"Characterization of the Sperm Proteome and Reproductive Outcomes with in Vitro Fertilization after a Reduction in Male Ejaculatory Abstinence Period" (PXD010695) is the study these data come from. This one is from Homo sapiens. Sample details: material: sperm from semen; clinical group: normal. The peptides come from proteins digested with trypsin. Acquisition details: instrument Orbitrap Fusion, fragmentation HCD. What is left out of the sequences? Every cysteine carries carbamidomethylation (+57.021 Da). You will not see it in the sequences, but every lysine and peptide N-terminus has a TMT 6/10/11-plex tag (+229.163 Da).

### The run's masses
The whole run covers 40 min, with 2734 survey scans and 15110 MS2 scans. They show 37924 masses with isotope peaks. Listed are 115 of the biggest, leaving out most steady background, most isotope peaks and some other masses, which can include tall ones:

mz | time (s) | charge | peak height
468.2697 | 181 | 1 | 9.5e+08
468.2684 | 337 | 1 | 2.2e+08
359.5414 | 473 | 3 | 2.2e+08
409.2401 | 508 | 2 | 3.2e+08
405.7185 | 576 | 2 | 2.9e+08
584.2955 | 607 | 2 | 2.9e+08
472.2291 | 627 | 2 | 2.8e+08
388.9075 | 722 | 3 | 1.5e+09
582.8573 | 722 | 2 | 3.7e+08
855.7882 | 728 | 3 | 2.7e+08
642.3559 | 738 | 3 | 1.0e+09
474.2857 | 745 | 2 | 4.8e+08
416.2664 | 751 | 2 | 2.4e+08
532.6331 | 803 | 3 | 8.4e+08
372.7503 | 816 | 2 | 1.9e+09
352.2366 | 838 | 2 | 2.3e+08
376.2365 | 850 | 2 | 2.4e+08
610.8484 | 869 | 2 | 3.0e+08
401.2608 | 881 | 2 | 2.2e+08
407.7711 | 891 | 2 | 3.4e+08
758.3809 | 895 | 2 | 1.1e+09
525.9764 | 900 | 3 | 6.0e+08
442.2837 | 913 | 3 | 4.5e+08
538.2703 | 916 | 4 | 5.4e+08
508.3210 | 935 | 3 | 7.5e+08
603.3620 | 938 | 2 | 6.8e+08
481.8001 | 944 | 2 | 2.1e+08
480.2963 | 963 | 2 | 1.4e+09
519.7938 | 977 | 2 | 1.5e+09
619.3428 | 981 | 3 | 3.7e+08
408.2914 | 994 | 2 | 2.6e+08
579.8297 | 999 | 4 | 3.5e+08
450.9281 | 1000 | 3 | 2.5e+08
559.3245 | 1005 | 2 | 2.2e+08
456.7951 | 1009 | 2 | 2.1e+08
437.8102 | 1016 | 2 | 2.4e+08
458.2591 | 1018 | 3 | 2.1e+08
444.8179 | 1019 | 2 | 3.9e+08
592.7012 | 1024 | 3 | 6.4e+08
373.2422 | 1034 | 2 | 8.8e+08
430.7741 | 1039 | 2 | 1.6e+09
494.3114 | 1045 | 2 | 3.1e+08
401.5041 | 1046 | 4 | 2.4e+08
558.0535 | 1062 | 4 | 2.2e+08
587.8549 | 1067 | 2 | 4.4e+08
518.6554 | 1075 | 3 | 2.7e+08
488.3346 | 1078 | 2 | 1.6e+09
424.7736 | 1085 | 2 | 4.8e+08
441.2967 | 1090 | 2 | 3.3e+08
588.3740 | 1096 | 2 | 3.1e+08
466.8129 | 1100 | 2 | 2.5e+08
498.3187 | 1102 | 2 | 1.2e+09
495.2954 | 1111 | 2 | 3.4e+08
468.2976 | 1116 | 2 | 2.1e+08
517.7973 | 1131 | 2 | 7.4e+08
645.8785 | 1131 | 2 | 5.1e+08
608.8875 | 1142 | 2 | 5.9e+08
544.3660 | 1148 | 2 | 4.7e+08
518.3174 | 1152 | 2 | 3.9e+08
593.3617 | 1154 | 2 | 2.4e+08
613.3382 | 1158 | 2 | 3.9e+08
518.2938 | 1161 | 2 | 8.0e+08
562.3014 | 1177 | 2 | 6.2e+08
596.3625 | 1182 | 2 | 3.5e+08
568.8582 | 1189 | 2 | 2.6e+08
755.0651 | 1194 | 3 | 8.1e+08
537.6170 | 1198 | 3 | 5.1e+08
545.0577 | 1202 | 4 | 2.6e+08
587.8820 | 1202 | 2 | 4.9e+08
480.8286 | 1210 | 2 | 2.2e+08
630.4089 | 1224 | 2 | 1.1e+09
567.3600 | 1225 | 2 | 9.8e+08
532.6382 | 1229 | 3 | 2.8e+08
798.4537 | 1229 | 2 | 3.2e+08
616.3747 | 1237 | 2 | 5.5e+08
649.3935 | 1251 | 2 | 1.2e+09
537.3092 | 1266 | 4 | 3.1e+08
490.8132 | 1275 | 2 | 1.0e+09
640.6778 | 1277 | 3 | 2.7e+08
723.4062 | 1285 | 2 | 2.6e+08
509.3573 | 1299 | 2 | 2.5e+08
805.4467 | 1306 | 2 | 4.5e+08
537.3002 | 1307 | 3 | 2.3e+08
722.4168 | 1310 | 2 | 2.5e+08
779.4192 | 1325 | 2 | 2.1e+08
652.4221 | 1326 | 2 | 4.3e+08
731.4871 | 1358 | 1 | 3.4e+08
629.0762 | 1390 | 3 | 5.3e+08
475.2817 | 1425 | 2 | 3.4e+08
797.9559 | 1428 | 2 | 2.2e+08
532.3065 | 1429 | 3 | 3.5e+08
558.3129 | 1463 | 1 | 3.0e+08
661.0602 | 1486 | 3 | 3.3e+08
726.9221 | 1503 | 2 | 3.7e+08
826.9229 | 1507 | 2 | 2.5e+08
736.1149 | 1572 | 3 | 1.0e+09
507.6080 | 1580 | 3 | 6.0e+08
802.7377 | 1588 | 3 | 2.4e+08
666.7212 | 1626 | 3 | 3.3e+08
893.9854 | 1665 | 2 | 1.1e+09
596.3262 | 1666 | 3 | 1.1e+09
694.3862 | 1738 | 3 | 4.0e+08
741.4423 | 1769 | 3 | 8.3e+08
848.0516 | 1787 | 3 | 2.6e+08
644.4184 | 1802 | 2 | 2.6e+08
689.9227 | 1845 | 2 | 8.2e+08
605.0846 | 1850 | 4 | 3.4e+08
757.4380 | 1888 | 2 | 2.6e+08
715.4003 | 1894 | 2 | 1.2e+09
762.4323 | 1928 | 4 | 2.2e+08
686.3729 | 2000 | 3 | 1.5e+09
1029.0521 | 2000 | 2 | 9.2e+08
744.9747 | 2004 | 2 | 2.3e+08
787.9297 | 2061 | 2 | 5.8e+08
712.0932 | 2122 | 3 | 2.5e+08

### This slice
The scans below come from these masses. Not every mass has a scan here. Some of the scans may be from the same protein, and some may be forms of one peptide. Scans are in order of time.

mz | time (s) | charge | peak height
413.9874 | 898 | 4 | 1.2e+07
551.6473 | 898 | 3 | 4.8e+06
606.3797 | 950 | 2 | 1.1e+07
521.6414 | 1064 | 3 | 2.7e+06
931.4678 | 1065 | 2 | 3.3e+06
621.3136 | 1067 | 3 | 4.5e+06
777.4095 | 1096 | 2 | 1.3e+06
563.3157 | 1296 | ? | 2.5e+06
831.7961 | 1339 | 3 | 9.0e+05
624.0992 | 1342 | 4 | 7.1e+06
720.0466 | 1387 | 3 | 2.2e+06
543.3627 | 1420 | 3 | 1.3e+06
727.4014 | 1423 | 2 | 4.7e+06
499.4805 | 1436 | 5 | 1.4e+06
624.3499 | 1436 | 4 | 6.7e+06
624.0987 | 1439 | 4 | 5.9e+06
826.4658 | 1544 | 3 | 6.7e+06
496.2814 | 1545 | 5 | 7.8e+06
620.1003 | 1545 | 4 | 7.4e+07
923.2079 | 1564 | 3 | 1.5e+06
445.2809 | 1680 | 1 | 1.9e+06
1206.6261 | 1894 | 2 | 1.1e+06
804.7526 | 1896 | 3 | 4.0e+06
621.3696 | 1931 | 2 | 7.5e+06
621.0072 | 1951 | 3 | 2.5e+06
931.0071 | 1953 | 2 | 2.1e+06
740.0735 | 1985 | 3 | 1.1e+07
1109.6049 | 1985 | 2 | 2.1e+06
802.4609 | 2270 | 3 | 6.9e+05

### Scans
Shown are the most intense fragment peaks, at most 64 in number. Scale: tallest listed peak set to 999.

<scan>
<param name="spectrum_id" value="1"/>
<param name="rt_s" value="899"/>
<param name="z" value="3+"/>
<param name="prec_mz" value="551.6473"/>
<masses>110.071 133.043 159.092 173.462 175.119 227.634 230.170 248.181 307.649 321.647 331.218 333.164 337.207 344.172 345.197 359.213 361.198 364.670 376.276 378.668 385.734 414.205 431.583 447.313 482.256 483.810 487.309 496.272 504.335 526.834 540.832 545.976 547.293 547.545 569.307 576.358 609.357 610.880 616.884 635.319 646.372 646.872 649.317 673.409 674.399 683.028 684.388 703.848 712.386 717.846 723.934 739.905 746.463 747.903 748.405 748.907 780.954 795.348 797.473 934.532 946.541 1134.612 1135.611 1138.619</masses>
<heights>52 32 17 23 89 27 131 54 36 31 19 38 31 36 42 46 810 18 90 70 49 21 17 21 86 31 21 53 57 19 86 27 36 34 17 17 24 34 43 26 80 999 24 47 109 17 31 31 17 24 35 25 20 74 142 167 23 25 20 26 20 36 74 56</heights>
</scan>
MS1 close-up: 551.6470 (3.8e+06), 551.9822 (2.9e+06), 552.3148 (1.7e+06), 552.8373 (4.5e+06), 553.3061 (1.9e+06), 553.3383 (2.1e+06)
Possible peptides:
  EHIKNPDWR (0.99)
Protein: Importin subunit beta-1 (KPNB1, Q14974)
Labelled peaks:
175.119: y1
361.198: y2
359.213: b1
496.272: b2
609.357: b3
483.810: b4 2+
540.832: b5 2+
646.872: b7 2+
739.905: b8 2+
344.172: y2-NH3
331.218: a1
545.976: p-NH3 3+
684.388: int KNPD
110.071: Imm-H
159.092: Imm-W
230.170: cleaved tag

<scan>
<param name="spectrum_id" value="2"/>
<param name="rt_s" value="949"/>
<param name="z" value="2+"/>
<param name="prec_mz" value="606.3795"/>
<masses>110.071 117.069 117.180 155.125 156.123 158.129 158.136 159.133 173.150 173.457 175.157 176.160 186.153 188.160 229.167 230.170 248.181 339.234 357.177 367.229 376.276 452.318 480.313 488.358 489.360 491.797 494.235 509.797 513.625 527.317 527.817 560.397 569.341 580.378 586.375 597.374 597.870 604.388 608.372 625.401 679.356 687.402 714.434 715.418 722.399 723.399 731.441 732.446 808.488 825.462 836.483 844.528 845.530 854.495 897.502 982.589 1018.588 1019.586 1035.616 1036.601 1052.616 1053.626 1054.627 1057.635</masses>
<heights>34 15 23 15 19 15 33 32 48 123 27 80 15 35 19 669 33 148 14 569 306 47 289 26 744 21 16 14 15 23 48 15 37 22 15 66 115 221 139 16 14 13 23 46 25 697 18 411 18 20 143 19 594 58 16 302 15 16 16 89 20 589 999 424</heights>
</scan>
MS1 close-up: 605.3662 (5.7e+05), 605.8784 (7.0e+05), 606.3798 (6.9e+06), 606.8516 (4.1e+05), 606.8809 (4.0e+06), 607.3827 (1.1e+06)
Possible peptides:
  HLGN(deam)AIK (0.60)
Protein: Nuclear pore complex protein Nup88 (NUP88, Q99567), if the peptide is right
Labelled peaks:
376.276: y1
489.360: y2
560.397: y3
732.446: y5
845.530: y6
367.229: b1
480.313: b2
723.399: b5
836.483: b6
715.418: y5-NH3
339.234: a1
452.318: a2
808.488: a6
597.374: p-H2O 2+
597.870: p-NH3 2+
357.177: int LGN(deam)A
110.071: Imm-H
230.170: cleaved tag

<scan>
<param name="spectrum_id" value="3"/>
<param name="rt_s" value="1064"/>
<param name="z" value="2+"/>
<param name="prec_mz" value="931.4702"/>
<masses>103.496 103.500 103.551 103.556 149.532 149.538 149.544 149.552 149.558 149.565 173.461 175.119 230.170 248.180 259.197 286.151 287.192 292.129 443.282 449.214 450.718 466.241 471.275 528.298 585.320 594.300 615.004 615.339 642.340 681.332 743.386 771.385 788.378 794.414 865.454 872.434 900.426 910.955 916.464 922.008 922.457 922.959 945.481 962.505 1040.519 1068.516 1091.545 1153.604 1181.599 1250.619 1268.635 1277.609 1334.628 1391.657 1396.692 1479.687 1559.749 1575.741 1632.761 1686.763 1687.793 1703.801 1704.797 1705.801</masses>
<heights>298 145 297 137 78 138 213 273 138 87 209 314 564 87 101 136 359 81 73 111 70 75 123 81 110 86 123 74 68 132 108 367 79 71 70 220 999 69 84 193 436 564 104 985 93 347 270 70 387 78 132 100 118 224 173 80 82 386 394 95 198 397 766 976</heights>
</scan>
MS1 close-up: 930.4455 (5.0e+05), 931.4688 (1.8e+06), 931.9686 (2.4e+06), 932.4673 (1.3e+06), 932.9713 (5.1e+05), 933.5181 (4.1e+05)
Possible peptides:
  GPSGGGEEPALSQYQR (0.99)
Protein: Nuclear pore complex protein Nup88 (NUP88, Q99567)
Labelled peaks:
175.119: y1
466.241: y3
594.300: y4
681.332: y5
794.414: y6
865.454: y7
962.505: y8
1091.545: y9
1277.609: y11
1334.628: y12
1391.657: y13
1575.741: y15
788.378: y15 2+
287.192: b1
471.275: b3
528.298: b4
585.320: b5
642.340: b6
771.385: b7
900.426: b8
1068.516: b10
1181.599: b11
1268.635: b12
1396.692: b13
1559.749: b14
286.151: y2-NH3
449.214: y3-NH3
945.481: y8-NH3
1250.619: b12-H2O
259.197: a1
443.282: a3
743.386: a7
872.434: a8
1040.519: a10
1153.604: a11
922.457: p-H2O 2+
922.959: p-NH3 2+
292.129: int QY
230.170: cleaved tag

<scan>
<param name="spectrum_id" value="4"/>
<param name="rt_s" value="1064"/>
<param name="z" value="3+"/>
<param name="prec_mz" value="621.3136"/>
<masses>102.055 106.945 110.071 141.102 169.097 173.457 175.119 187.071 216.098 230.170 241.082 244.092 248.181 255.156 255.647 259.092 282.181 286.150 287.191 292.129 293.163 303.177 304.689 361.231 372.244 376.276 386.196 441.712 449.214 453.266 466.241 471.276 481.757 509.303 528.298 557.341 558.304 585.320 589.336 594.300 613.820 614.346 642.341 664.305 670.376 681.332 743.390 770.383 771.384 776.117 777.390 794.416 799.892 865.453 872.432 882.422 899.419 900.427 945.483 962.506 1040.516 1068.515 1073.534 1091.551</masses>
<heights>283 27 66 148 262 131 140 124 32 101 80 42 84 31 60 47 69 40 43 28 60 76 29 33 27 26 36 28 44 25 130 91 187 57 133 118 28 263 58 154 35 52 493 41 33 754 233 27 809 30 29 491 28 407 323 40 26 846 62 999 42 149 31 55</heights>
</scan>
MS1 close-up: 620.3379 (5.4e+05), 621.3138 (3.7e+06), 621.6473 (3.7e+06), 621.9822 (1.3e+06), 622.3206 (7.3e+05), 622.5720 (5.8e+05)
Same neutral mass as scan 3, in a different charge state and at about the same time. Shared peaks include scan 3's y1, y3, y4, y5, y6, y7, y8 and y9.
Possible peptides:
  GPSGGGEEPALSQYQR (0.99)
Protein: Nuclear pore complex protein Nup88 (NUP88, Q99567)
Labelled peaks:
175.119: y1
303.177: y2
466.241: y3
594.300: y4
681.332: y5
794.416: y6
865.453: y7
962.506: y8
481.757: y8 2+
1091.551: y9
287.191: b1
471.276: b3
528.298: b4
585.320: b5
642.341: b6
771.384: b7
900.427: b8
1068.515: b10
286.150: y2-NH3
449.214: y3-NH3
664.305: y5-NH3
777.390: y6-NH3
945.483: y8-NH3
1073.534: y9-H2O
453.266: b3-H2O
882.422: b8-H2O
614.346: a6
743.390: a7
872.432: a8
1040.516: a10
141.102: int PA-CO
169.097: int PA
187.071: int GE
216.098: int SQ
241.082: int EE-H2O
244.092: int GGE
259.092: int EE
282.181: int PAL
292.129: int QY
102.055: Imm-E
230.170: cleaved tag

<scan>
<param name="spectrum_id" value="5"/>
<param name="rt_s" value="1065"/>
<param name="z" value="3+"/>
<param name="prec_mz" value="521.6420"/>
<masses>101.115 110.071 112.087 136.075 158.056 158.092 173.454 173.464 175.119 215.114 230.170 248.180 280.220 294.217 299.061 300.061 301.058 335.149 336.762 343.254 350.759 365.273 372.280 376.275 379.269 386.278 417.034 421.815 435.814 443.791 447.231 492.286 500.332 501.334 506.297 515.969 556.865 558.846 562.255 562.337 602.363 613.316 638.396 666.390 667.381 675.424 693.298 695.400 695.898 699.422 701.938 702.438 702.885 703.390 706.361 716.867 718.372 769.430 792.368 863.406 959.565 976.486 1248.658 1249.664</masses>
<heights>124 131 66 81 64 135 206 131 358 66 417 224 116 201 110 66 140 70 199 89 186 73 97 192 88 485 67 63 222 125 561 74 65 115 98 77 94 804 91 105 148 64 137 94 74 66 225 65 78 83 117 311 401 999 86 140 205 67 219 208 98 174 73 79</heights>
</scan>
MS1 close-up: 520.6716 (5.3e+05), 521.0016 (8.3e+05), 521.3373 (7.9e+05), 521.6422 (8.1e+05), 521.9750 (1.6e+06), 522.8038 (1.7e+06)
Possible peptides:
  KLAVMDSQGR (0.99)
Protein: Epidermal growth factor receptor kinase substrate 8-like protein 1 (EPS8L1, Q8TE68)
Labelled peaks:
175.119: y1
447.231: y4
562.255: y5
693.298: y6
792.368: y7
863.406: y8
976.486: y9
294.217: b1 2+
350.759: b2 2+
386.278: b3 2+
435.814: b4 2+
501.334: b5 2+
558.846: b6 2+
602.363: b7 2+
666.390: b8 2+
158.092: y1-NH3
215.114: y2-NH3
515.969: p-NH3 3+
112.087: Imm-R-NH3
230.170: cleaved tag

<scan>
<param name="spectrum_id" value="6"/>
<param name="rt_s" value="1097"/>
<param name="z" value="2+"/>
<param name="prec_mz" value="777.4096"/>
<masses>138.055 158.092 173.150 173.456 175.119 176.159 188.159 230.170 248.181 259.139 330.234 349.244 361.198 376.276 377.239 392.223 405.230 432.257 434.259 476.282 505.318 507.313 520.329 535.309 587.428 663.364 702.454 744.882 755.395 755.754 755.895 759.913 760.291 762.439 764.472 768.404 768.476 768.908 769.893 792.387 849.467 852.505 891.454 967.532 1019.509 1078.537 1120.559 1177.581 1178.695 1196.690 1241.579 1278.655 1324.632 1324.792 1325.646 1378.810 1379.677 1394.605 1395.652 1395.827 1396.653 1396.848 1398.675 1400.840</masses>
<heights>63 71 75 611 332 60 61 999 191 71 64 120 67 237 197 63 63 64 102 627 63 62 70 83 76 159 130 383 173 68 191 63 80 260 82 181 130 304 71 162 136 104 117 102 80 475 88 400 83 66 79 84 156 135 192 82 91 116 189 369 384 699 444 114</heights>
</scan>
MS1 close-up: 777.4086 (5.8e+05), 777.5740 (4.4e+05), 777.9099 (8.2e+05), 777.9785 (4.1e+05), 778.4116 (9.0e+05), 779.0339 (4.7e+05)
Possible peptides:
  FGTQVSGGDTVTR (0.99)
Protein: Deleted in lung and esophageal cancer protein 1 (DLEC1, Q9Y238)
Labelled peaks:
175.119: y1
476.282: y4
792.387: y8
891.454: y9
1019.509: y10
1120.559: y11
1177.581: y12
377.239: b1
434.259: b2
535.309: b3
663.364: b4
762.439: b5
849.467: b6
1078.537: b9
1278.655: b11
158.092: y1-NH3
259.139: y2-NH3
349.244: a1
507.313: a3
768.404: p-H2O 2+
230.170: cleaved tag
768.908: p-H2O 2+ iso1

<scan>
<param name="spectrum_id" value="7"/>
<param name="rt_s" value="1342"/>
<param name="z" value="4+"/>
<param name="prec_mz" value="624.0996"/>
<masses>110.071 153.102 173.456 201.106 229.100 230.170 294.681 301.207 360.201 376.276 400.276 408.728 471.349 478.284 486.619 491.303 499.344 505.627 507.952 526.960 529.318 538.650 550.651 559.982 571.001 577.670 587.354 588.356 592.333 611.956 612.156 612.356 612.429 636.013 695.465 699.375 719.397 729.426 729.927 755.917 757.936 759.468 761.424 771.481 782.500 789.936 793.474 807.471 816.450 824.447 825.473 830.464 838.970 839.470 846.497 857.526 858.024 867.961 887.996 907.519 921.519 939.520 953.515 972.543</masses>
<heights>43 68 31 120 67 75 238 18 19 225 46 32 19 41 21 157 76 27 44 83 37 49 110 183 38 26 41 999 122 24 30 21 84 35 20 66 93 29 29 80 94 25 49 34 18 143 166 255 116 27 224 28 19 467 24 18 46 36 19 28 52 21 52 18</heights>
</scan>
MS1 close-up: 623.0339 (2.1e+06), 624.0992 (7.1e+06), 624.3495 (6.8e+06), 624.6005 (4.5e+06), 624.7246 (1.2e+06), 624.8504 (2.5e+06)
Possible peptides:
  AVVLM(ox)SHLGRPDGVPMPDK (0.99)
Protein: Phosphoglycerate kinase 2 (PGK2, P07205)
Labelled peaks:
376.276: y1
491.303: y2
588.356: y3
294.681: y3 2+
719.397: y4
360.201: y4 2+
816.450: y5
408.728: y5 2+
972.543: y7
699.375: y11 2+
755.917: y12 2+
824.447: y13 2+
867.961: y14 2+
301.207: b1
400.276: b2
499.344: b3
612.429: b4
759.468: b5
846.497: b6
761.424: b12 2+
507.952: b12 3+
789.936: b13 2+
526.960: b13 3+
839.470: b14 2+
559.982: b14 3+
887.996: b15 2+
592.333: b15 3+
953.515: b16 2+
636.013: b16 3+
695.465: b5-CH4SO
782.500: b6-CH4SO
830.464: b14-H2O 2+
471.349: a3
201.106: int PM-CO
229.100: int PM
110.071: Imm-H
230.170: cleaved tag

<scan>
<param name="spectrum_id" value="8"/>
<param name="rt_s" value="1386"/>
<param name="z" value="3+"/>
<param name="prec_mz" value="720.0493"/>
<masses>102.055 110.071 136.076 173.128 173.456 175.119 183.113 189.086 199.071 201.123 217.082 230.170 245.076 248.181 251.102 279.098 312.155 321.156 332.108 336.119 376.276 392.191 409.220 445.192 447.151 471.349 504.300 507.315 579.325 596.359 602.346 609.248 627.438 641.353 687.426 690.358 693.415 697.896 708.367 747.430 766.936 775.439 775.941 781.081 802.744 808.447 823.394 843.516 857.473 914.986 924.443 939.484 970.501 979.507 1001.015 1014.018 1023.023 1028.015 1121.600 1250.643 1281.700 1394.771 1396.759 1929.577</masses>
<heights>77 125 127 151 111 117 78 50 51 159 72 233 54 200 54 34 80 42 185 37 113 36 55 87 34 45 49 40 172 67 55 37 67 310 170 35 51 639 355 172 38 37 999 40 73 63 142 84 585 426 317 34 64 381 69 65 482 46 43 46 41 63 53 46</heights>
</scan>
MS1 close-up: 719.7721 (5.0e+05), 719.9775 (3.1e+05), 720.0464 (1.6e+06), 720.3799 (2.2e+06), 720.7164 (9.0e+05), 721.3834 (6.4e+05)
Possible peptides: no confident match

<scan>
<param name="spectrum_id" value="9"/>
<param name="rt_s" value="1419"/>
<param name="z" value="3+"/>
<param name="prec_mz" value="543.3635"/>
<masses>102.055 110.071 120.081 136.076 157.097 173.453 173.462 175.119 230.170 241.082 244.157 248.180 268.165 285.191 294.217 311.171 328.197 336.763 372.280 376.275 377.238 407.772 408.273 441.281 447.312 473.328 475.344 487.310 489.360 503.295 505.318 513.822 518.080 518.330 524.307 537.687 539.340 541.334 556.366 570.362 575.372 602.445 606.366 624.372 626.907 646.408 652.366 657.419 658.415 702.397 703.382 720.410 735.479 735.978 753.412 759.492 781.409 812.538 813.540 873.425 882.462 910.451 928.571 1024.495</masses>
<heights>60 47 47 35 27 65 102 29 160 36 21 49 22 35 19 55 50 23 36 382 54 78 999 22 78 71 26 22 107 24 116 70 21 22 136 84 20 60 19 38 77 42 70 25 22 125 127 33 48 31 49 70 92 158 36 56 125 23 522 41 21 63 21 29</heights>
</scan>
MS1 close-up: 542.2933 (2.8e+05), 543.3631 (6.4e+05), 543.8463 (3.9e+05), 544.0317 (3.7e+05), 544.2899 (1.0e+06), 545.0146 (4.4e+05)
Possible peptides:
  KLDPNLLK (0.99)
Protein: Rho GTPase-activating protein 5 (ARHGAP5, Q13017)
Labelled peaks:
376.275: y1
489.360: y2
602.445: y3
813.540: y5
928.571: y6
294.217: b1 2+
408.273: b3 2+
513.822: b5 2+
570.362: b6 2+
626.907: b7 2+
537.687: p-NH3 3+
230.170: cleaved tag
Looks chimeric with: FFQEENTEK, charge 3, m/z 543.96; its peaks: y2 505.318, b2 524.307, y3 606.366, b3 652.366, y4 720.410, b4 781.409, b5 910.451, b6 1024.495

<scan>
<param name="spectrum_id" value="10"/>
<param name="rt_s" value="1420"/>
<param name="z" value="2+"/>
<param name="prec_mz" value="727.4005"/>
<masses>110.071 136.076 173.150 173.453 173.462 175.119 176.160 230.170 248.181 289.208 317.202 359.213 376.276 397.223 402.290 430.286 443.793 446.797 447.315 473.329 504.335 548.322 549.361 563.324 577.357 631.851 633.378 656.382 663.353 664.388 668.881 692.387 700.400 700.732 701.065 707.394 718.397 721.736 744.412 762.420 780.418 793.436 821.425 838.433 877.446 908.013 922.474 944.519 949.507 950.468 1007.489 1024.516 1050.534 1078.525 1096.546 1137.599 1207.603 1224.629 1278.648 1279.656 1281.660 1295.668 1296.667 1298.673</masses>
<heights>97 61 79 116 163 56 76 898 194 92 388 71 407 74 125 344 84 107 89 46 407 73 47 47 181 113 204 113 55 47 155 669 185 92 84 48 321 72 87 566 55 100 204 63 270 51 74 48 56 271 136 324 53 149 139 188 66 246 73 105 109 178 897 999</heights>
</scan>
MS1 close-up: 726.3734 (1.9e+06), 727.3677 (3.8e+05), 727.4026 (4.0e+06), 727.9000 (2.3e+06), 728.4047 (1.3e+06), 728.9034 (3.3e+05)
Possible peptides:
  SLFDEEGAK (0.99)
Protein: Phosphoglycerate kinase 2 (PGK2, P07205) (or a close relative)
Labelled peaks:
376.276: y1
447.315: y2
504.335: y3
633.378: y4
762.420: y5
877.446: y6
1024.516: y7
1137.599: y8
317.202: b1
430.286: b2
577.357: b3
692.387: b4
821.425: b5
950.468: b6
1007.489: b7
1078.525: b8
744.412: y5-H2O
289.208: a1
402.290: a2
549.361: a3
664.388: a4
922.474: a6
1050.534: a8
718.397: p-H2O 2+
230.170: cleaved tag

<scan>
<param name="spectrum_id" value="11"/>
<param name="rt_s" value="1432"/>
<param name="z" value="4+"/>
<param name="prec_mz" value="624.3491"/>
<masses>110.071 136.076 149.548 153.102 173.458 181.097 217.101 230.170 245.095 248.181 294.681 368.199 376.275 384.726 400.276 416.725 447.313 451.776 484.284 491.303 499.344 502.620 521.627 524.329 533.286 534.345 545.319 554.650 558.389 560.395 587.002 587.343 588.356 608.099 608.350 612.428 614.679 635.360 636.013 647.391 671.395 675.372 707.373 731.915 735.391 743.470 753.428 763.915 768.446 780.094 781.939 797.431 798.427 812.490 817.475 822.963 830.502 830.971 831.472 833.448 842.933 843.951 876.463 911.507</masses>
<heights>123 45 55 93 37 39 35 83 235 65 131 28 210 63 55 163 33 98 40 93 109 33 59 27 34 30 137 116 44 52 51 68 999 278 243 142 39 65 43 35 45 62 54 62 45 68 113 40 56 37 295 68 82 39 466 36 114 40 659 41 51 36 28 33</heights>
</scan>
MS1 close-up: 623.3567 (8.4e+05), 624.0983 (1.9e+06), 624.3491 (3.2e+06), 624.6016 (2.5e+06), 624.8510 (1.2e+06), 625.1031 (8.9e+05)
Possible peptides:
  AVVLMSHLGRPDGVPM(ox)PDK selected as M+1 (0.99)
Protein: Phosphoglycerate kinase 2 (PGK2, P07205)
Labelled peaks:
376.275: y1
491.303: y2
588.356: y3
294.681: y3 2+
735.391: y4
368.199: y4 2+
416.725: y5 2+
707.373: y11 2+
763.915: y12 2+
400.276: b2
499.344: b3
612.428: b4
743.470: b5
830.502: b6
484.284: b7 2+
647.391: b10 2+
753.428: b12 2+
502.620: b12 3+
781.939: b13 2+
521.627: b13 3+
831.472: b14 2+
554.650: b14 3+
587.002: b15 3+
636.013: b16 3+
671.395: y4-CH4SO
768.446: y5-CH4SO
384.726: y5-CH4SO 2+
675.372: y11-CH4SO 2+
731.915: y12-CH4SO 2+
812.490: b6-H2O
822.963: b14-NH3 2+
608.099: p-CH4SO 4+
217.101: int PM(ox)-CO
245.095: int PM(ox)
110.071: Imm-H
230.170: cleaved tag
608.350: p-CH4SO 4+ iso1

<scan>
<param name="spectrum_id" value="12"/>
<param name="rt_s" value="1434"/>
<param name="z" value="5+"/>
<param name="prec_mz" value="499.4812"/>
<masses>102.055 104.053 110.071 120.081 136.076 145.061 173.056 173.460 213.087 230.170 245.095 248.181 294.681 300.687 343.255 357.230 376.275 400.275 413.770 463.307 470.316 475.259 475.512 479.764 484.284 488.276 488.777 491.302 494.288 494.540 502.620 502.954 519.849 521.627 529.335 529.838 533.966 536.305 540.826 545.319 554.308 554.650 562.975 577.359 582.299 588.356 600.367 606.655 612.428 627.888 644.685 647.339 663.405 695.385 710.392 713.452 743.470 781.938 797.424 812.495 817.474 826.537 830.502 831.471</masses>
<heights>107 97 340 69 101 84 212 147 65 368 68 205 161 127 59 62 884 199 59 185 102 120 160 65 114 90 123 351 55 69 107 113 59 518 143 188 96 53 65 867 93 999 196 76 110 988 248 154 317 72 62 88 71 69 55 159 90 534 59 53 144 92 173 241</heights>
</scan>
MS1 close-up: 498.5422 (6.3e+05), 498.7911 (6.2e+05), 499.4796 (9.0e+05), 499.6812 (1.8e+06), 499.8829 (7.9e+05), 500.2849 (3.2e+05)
The same neutral mass as scan 7, in a different charge state, but 2 min later. A modification may sit on another residue here, which would move the fragments between the two sites. The peaks in common include scan 7's b2, b4, y1, y2, y3 and y3 2+.
Possible peptides:
  AVVLMSHLGRPDGVPM(ox)PDK (0.99)
Protein: Phosphoglycerate kinase 2 (PGK2, P07205)
Labelled peaks:
376.275: y1
491.302: y2
588.356: y3
294.681: y3 2+
400.275: b2
612.428: b4
743.470: b5
830.502: b6
484.284: b7 2+
540.826: b8 2+
502.620: b12 3+
781.938: b13 2+
521.627: b13 3+
831.471: b14 2+
554.650: b14 3+
812.495: b6-H2O
145.061: int DG-CO
173.056: int DG
213.087: int PD
245.095: int PM(ox)
104.053: Imm-M
110.071: Imm-H
230.170: cleaved tag
502.954: b12 3+ iso1

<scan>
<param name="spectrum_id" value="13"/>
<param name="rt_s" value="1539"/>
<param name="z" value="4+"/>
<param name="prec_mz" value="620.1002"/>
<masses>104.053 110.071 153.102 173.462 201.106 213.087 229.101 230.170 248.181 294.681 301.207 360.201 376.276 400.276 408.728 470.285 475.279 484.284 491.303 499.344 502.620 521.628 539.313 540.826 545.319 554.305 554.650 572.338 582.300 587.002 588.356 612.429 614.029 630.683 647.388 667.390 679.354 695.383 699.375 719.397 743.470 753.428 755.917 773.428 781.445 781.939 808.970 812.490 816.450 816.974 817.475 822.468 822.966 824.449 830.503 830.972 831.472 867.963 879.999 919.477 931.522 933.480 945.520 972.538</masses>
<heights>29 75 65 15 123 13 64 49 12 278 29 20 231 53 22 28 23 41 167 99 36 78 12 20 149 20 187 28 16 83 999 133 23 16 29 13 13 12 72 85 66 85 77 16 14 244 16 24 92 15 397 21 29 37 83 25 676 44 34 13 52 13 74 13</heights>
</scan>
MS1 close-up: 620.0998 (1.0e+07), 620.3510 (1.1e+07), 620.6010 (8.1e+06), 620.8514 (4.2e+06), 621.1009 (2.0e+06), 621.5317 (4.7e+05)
Compared with scan 7, this peptide measures about 16.00 Da lighter. Shared peaks include scan 7's y4 2+, y5, y5 2+, y7, y11 2+, y12 2+, y13 2+ and y14 2+. Moved by the same mass, divided by the ion's charge: scan 7's b5 to 743.470, b6 to 830.503, b12 2+ to 753.428, b12 3+ to 502.620, b13 2+ to 781.939.
Possible peptides:
  AVVLMSHLGRPDGVPMPDK (0.99)
Protein: Phosphoglycerate kinase 2 (PGK2, P07205)
Labelled peaks:
376.276: y1
491.303: y2
588.356: y3
294.681: y3 2+
719.397: y4
360.201: y4 2+
816.450: y5
408.728: y5 2+
972.538: y7
699.375: y11 2+
755.917: y12 2+
824.449: y13 2+
867.963: y14 2+
933.480: y15 2+
301.207: b1
400.276: b2
499.344: b3
612.429: b4
743.470: b5
830.503: b6
484.284: b7 2+
540.826: b8 2+
647.388: b10 2+
753.428: b12 2+
502.620: b12 3+
781.939: b13 2+
521.628: b13 3+
831.472: b14 2+
554.650: b14 3+
879.999: b15 2+
587.002: b15 3+
945.520: b16 2+
630.683: b16 3+
812.490: b6-H2O
475.279: b7-H2O 2+
773.428: b13-NH3 2+
822.468: b14-H2O 2+
822.966: b14-NH3 2+
201.106: int PM-CO
213.087: int PD
229.101: int PM
104.053: Imm-M
110.071: Imm-H
230.170: cleaved tag

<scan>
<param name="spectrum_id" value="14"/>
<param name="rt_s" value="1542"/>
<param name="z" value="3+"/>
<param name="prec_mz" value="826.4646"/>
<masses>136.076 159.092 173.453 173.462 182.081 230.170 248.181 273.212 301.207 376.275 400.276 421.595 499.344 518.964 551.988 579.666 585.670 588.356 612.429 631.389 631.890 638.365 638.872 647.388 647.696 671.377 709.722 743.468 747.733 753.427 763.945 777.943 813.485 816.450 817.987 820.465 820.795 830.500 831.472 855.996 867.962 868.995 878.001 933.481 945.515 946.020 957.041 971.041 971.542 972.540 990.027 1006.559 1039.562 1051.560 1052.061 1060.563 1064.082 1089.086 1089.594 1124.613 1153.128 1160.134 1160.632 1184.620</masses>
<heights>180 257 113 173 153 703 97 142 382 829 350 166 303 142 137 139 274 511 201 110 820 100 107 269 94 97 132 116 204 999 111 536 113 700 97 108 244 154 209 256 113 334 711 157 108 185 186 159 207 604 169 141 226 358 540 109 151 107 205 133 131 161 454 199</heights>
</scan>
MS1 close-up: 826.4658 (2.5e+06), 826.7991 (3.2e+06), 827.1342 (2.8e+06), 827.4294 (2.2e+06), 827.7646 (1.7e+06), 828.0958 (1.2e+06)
Same neutral mass as scan 13, in a different charge state and at about the same time. Recurring here: that scan's b14 2+, b16 2+, y1, y3, y5, y7, y14 2+ and y15 2+.
Possible peptides:
  AVVLMSHLGRPDGVPMPDK (0.99)
Protein: Phosphoglycerate kinase 2 (PGK2, P07205)
Labelled peaks:
376.275: y1
588.356: y3
816.450: y5
972.540: y7
1184.620: y9
867.962: y14 2+
933.481: y15 2+
990.027: y16 2+
1039.562: y17 2+
1089.086: y18 2+
301.207: b1
400.276: b2
499.344: b3
612.429: b4
743.468: b5
830.500: b6
647.388: b10 2+
753.427: b12 2+
831.472: b14 2+
945.515: b16 2+
1051.560: b18 2+
638.872: b10-NH3 2+
273.212: a1
820.465: p-H2O 3+
820.795: p-NH3 3+
230.170: cleaved tag
946.020: b16 2+ iso1
1052.061: b18 2+ iso1
1089.594: y18 2+ iso1

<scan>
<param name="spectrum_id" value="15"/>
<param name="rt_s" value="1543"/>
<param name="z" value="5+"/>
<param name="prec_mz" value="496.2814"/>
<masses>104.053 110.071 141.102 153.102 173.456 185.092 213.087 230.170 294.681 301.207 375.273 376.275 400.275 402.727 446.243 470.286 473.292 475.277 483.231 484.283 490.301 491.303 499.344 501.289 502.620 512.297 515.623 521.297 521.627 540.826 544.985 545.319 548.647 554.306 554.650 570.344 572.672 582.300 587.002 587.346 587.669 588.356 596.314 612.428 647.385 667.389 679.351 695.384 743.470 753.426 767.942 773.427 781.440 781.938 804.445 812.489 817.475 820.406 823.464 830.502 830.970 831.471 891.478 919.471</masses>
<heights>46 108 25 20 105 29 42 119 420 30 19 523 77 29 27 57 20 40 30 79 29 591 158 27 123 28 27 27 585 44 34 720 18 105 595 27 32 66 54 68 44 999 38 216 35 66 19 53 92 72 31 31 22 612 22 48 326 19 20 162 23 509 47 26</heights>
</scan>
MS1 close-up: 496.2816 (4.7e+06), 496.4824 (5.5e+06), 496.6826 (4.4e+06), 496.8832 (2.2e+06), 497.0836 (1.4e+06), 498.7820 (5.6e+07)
Same neutral mass as scan 13, in a different charge state and at about the same time. Recurring here: scan 13's b13 3+, b14 2+, b14 3+, b15 3+, y1, y2, y3 and y3 2+.
Possible peptides:
  AVVLMSHLGRPDGVPMPDK (0.99)
Protein: Phosphoglycerate kinase 2 (PGK2, P07205)
Labelled peaks:
376.275: y1
491.303: y2
588.356: y3
294.681: y3 2+
301.207: b1
400.275: b2
499.344: b3
612.428: b4
743.470: b5
830.502: b6
484.283: b7 2+
540.826: b8 2+
647.385: b10 2+
753.426: b12 2+
502.620: b12 3+
781.938: b13 2+
521.627: b13 3+
831.471: b14 2+
554.650: b14 3+
587.002: b15 3+
473.292: y2-H2O
570.344: y3-H2O
812.489: b6-H2O
475.277: b7-H2O 2+
773.427: b13-NH3 2+
185.092: int PD-CO
213.087: int PD
104.053: Imm-M
110.071: Imm-H
230.170: cleaved tag

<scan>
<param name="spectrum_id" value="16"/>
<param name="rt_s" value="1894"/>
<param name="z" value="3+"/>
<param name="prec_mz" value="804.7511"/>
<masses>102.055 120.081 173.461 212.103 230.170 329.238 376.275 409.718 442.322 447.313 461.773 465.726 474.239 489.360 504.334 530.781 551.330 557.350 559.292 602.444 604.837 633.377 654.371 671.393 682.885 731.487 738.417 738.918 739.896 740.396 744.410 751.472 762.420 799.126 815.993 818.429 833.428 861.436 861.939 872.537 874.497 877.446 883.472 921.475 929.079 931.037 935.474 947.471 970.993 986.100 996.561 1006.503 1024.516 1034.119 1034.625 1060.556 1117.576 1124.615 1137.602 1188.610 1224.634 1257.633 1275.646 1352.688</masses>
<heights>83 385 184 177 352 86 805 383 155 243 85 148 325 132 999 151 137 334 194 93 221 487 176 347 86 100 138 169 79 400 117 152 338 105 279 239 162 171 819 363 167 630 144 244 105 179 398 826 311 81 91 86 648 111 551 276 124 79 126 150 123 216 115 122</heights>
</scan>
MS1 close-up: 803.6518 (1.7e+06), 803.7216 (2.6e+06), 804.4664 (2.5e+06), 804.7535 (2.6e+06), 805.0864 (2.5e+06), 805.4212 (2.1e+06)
Against scan 10, this peptide measures about 958.45 Da heavier. Recurring here: that scan's y1, y2, y3, y4, y5, y6, y7 and y8. Shifted by that mass: scan 10's b1 to 1275.646 (b10 here).
Possible peptides:
  VLN(deam)NM(ox)EIGASLFDEEGAK (0.98)
Protein: Phosphoglycerate kinase 2 (PGK2, P07205)
Labelled peaks:
376.275: y1
447.313: y2
504.334: y3
633.377: y4
762.420: y5
877.446: y6
1024.516: y7
1137.602: y8
1224.634: y9
1352.688: y11
329.238: b1
442.322: b2
557.350: b3
671.393: b4
818.429: b5
947.471: b6
1060.556: b7
1117.576: b8
1188.610: b9
1275.646: b10
744.410: y5-H2O
1006.503: y7-H2O
654.371: b4-NH3
883.472: b6-CH4SO
996.561: b7-CH4SO
1124.615: b9-CH4SO
1257.633: b10-H2O
102.055: Imm-E
120.081: Imm-F
230.170: cleaved tag

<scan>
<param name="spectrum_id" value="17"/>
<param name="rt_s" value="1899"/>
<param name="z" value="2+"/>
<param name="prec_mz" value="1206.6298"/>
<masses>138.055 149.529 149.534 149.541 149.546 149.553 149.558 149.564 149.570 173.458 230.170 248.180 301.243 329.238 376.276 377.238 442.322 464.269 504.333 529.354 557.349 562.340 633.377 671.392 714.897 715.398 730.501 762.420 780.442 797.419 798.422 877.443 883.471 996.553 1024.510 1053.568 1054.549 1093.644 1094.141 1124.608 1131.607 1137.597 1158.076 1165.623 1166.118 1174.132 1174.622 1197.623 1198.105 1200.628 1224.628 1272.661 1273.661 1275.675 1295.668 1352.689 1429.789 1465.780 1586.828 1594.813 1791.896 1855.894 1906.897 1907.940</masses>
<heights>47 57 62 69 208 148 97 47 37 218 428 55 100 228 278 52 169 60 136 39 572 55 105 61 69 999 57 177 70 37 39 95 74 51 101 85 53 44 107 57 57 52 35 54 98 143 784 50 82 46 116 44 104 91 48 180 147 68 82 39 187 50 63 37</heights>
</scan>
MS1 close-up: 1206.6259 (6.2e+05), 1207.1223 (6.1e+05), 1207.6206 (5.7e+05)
The same neutral mass as scan 16, at another charge and at about the same time. Recurring here: that scan's y3, y4, y5, y6, y7, y8, y9 and y11.
Possible peptides:
  VLN(deam)NM(ox)EIGASLFDEEGAK (0.90)
Protein: Phosphoglycerate kinase 2 (PGK2, P07205)
Labelled peaks:
376.276: y1
504.333: y3
633.377: y4
762.420: y5
877.443: y6
1024.510: y7
1137.597: y8
1224.628: y9
1295.668: y10
1352.689: y11
1465.780: y12
1594.813: y13
1855.894: y15
329.238: b1
442.322: b2
557.349: b3
671.392: b4
1791.896: y15-CH4SO
883.471: b6-CH4SO
996.553: b7-CH4SO
1124.608: b9-CH4SO
1586.828: b13-CH4SO
301.243: a1
529.354: a3
1174.622: p-CH4SO 2+
1197.623: p-H2O 2+
1198.105: p-NH3 2+
230.170: cleaved tag

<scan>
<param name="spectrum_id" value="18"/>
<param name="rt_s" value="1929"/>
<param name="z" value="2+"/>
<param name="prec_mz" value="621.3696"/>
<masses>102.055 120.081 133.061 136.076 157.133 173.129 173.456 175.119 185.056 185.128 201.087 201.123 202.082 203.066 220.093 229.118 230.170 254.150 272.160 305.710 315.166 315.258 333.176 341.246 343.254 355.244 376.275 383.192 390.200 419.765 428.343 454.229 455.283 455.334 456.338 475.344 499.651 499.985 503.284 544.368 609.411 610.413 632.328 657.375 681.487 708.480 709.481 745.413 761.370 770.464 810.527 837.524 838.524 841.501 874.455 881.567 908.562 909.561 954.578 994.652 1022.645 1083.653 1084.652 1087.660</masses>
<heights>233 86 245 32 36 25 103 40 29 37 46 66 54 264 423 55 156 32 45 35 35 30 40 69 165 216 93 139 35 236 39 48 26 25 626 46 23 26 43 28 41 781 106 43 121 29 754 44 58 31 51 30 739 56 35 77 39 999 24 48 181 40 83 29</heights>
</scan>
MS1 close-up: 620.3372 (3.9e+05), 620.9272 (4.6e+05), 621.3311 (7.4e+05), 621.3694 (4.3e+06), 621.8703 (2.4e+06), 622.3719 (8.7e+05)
Possible peptides:
  ILPGVEALSN (0.99)
Protein: Phosphoglycerate kinase 2 (PGK2, P07205)
Labelled peaks:
133.061: y1
220.093: y2
333.176: y3
632.328: y6
343.254: b1
456.338: b2
610.413: b4
709.481: b5
838.524: b6
909.561: b7
1022.645: b8
202.082: y2-H2O
203.066: y2-NH3
315.166: y3-H2O
315.258: a1
428.343: a2
681.487: a5
810.527: a6
881.567: a7
994.652: a8
157.133: int AL-CO
173.129: int LS-CO
185.128: int AL
201.087: int EA
201.123: int LS
229.118: int VE
254.150: int PGV
272.160: int ALS
383.192: int PGVE
454.229: int PGVEA
102.055: Imm-E
230.170: cleaved tag

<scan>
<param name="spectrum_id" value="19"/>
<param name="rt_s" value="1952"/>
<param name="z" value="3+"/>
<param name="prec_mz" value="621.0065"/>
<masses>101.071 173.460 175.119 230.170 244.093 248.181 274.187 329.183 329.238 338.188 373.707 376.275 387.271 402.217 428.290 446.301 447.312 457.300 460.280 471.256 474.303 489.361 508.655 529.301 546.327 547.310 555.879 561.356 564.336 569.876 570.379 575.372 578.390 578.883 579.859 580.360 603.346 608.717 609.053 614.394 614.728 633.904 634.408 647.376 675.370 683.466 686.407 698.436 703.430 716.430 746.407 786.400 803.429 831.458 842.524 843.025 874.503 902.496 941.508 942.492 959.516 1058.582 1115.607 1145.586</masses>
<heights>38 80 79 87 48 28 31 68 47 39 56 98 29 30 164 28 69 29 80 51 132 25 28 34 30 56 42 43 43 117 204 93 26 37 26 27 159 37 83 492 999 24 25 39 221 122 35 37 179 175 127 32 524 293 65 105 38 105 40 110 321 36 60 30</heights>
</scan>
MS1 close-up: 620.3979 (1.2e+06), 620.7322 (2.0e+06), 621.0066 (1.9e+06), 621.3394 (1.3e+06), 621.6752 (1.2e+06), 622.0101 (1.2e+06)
Possible peptides:
  VMSQAGVQDLESLVR (0.99)
Protein: Deleted in lung and esophageal cancer protein 1 (DLEC1, Q9Y238)
Labelled peaks:
175.119: y1
274.187: y2
387.271: y3
474.303: y4
603.346: y5
716.430: y6
831.458: y7
959.516: y8
1058.582: y9
1115.607: y10
329.238: b1
460.280: b2
547.310: b3
675.370: b4
746.407: b5
803.429: b6
902.496: b7
1145.586: b9
941.508: y8-H2O
942.492: y8-NH3
471.256: y8-H2O 2+
529.301: b3-H2O
786.400: b6-NH3
647.376: a4
874.503: a7
244.093: int QD
101.071: Imm-Q
230.170: cleaved tag

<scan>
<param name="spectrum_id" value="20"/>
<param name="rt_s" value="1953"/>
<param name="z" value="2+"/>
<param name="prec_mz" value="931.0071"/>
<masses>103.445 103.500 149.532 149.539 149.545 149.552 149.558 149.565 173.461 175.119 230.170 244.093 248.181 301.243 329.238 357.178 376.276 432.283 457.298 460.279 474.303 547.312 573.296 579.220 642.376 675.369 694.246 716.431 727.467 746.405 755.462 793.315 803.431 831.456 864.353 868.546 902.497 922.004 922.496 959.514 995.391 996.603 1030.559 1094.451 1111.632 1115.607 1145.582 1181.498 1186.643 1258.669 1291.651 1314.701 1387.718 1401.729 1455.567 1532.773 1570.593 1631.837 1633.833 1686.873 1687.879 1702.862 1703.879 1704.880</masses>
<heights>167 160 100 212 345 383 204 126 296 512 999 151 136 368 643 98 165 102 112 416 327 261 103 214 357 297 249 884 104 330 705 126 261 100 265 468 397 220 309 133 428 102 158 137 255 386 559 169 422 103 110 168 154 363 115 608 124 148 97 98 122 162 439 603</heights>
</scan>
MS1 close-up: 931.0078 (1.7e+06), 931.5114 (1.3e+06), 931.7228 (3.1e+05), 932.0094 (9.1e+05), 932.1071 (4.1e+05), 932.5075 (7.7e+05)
Same neutral mass as scan 19, at another charge and at about the same time. The peaks in common include that scan's b7, b9, y1, y4, y6, y7, y8 and y10.
Possible peptides:
  VMSQAGVQDLESLVR (0.99)
Protein: Deleted in lung and esophageal cancer protein 1 (DLEC1, Q9Y238)
Labelled peaks:
175.119: y1
474.303: y4
716.431: y6
831.456: y7
959.514: y8
1115.607: y10
1186.643: y11
1314.701: y12
1401.729: y13
1532.773: y14
329.238: b1
460.279: b2
547.312: b3
675.369: b4
746.405: b5
803.431: b6
902.497: b7
1030.559: b8
1145.582: b9
1258.669: b10
1387.718: b11
301.243: a1
432.283: a2
922.004: p-H2O 2+
922.496: p-NH3 2+
244.093: int QD
357.178: int QDL
230.170: cleaved tag

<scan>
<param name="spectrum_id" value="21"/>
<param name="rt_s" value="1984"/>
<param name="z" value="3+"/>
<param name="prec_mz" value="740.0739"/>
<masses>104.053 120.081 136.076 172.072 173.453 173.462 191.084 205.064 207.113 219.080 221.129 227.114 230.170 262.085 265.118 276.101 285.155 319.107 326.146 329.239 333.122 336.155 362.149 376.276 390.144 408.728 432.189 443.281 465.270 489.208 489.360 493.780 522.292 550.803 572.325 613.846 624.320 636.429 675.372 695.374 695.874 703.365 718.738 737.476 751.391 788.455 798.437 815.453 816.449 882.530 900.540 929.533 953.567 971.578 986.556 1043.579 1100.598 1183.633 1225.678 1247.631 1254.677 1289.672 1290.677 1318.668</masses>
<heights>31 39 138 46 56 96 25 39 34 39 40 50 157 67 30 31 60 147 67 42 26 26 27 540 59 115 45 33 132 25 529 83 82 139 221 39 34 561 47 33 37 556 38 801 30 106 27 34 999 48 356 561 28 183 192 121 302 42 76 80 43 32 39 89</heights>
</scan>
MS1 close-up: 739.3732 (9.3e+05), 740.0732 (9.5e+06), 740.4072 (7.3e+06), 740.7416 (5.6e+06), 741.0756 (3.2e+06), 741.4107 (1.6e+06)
Possible peptides:
  VNEMIIGGGM(ox)AYTFLK (0.99)
Protein: Phosphoglycerate kinase 2 (PGK2, P07205)
Labelled peaks:
376.276: y1
489.360: y2
636.429: y3
737.476: y4
900.540: y5
971.578: y6
1289.672: y10
329.239: b1
443.281: b2
572.325: b3
703.365: b4
816.449: b5
929.533: b6
986.556: b7
1043.579: b8
1100.598: b9
1247.631: b10
1318.668: b11
882.530: y5-H2O
953.567: y6-H2O
550.803: y7-H2O 2+
1225.678: y10-CH4SO
798.437: b5-H2O
1183.633: b10-CH4SO
1254.677: b11-CH4SO
675.372: a4
788.455: a5
1290.677: a11
718.738: p-CH4SO 3+
172.072: int GGG
191.084: int M(ox)A-CO
205.064: int GM(ox)
219.080: int M(ox)A
262.085: int GGM(ox)
265.118: int YT
276.101: int GM(ox)A
285.155: int IGGG
319.107: int GGGM(ox)
333.122: int GGM(ox)A
336.155: int AYT
104.053: Imm-M
120.081: Imm-F
136.076: Imm-Y
230.170: cleaved tag

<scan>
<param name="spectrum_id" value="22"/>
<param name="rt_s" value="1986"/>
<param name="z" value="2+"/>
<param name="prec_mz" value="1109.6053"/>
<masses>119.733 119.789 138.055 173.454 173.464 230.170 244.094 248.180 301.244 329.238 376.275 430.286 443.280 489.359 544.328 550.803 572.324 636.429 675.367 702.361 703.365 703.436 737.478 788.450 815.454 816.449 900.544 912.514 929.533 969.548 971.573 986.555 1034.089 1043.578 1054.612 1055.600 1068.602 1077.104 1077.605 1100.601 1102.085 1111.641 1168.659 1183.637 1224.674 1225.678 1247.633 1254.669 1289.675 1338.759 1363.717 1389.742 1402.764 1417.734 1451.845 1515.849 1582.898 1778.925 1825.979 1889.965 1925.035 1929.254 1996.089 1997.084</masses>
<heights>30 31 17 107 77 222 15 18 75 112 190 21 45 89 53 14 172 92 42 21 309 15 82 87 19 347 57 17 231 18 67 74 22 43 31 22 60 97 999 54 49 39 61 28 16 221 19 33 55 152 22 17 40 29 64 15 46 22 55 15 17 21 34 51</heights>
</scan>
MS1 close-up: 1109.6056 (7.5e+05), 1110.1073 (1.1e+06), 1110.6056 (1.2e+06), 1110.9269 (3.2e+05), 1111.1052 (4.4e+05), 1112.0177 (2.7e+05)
The same neutral mass as scan 21, at another charge and at about the same time. The peaks in common include scan 21's b10, y1, y2, y3, y4, y5, y6 and y10.
Possible peptides:
  VNEMIIGGGM(ox)AYTFLK (0.99)
Protein: Phosphoglycerate kinase 2 (PGK2, P07205)
Labelled peaks:
376.275: y1
489.359: y2
636.429: y3
737.478: y4
900.544: y5
971.573: y6
1289.675: y10
1402.764: y11
1515.849: y12
1889.965: y15
329.238: b1
443.280: b2
572.324: b3
703.365: b4
816.449: b5
929.533: b6
986.555: b7
1043.578: b8
1100.601: b9
1247.633: b10
1054.612: y7-CH4SO
1111.641: y8-CH4SO
1168.659: y9-CH4SO
1225.678: y10-CH4SO
1338.759: y11-CH4SO
1451.845: y12-CH4SO
1825.979: y15-CH4SO
912.514: b6-NH3
1183.637: b10-CH4SO
1254.669: b11-CH4SO
1417.734: b12-CH4SO
1778.925: b15-CH4SO
301.244: a1
544.328: a3
675.367: a4
788.450: a5
1077.605: p-CH4SO 2+
244.094: int NE
230.170: cleaved tag

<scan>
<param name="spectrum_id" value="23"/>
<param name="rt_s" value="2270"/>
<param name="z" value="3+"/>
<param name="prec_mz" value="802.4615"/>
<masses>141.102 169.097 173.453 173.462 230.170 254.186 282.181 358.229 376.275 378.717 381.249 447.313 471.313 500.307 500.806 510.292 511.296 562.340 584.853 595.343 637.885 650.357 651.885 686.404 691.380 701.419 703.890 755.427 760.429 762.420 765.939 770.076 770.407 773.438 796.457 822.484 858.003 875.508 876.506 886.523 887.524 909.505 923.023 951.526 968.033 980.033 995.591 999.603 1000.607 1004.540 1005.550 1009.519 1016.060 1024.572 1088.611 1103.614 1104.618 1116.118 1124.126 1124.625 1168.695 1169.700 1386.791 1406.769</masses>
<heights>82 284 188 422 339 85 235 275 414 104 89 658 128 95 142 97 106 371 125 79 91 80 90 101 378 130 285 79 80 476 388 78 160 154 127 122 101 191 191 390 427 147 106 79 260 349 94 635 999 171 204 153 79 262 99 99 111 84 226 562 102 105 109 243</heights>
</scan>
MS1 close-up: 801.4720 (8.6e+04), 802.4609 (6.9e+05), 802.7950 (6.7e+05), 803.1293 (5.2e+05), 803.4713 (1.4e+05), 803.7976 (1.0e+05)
Possible peptides: unassigned

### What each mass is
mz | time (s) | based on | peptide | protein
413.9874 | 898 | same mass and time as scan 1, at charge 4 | EHIKNPDWR | KPNB1
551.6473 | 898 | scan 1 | EHIKNPDWR | KPNB1
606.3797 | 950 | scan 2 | HLGN(deam)AIK (uncertain) | NUP88, if the peptide is right
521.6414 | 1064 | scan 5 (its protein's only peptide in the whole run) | KLAVMDSQGR | EPS8L1 (rests on one peptide)
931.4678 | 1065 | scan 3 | GPSGGGEEPALSQYQR | NUP88
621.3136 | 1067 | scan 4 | GPSGGGEEPALSQYQR | NUP88
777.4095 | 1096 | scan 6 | FGTQVSGGDTVTR | DLEC1
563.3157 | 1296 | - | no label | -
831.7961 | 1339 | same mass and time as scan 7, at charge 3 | AVVLM(ox)SHLGRPDGVPMPDK | PGK2
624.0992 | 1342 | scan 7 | AVVLM(ox)SHLGRPDGVPMPDK | PGK2
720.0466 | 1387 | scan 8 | no label | -
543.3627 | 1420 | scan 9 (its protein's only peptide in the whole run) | KLDPNLLK | ARHGAP5 (rests on one peptide)
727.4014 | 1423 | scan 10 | SLFDEEGAK | PGK2 (or a close relative)
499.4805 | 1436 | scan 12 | AVVLMSHLGRPDGVPM(ox)PDK | PGK2
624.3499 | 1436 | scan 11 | AVVLMSHLGRPDGVPM(ox)PDK selected as M+1 | PGK2
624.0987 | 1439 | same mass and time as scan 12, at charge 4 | AVVLMSHLGRPDGVPM(ox)PDK | PGK2
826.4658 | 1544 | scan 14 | AVVLMSHLGRPDGVPMPDK | PGK2
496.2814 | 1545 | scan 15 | AVVLMSHLGRPDGVPMPDK | PGK2
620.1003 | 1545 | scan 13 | AVVLMSHLGRPDGVPMPDK | PGK2
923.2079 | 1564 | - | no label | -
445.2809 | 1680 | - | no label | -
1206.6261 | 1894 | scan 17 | VLN(deam)NM(ox)EIGASLFDEEGAK | PGK2
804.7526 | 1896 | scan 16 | VLN(deam)NM(ox)EIGASLFDEEGAK | PGK2
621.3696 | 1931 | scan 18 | ILPGVEALSN | PGK2
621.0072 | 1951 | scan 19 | VMSQAGVQDLESLVR | DLEC1
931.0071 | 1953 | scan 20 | VMSQAGVQDLESLVR | DLEC1
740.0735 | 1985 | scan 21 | VNEMIIGGGM(ox)AYTFLK | PGK2
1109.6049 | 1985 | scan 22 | VNEMIIGGGM(ox)AYTFLK | PGK2
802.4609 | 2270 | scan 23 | no label | -

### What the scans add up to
- Scans 6, 19 and 20: 2 peptides of Deleted in lung and esophageal cancer protein 1 (DLEC1, Q9Y238). These scans cover residues 170-184 and 1263-1275 of its 1755 residues.
- Scans 7, 10, 11, 12, 13, 14, 15, 16, 17, 18, 21 and 22: 5 peptides of Phosphoglycerate kinase 2 (PGK2, P07205). These scans cover residues 57-75, 231-264 and 407-416 of its 417 residues. 1 of the peptides could also come from a close relative.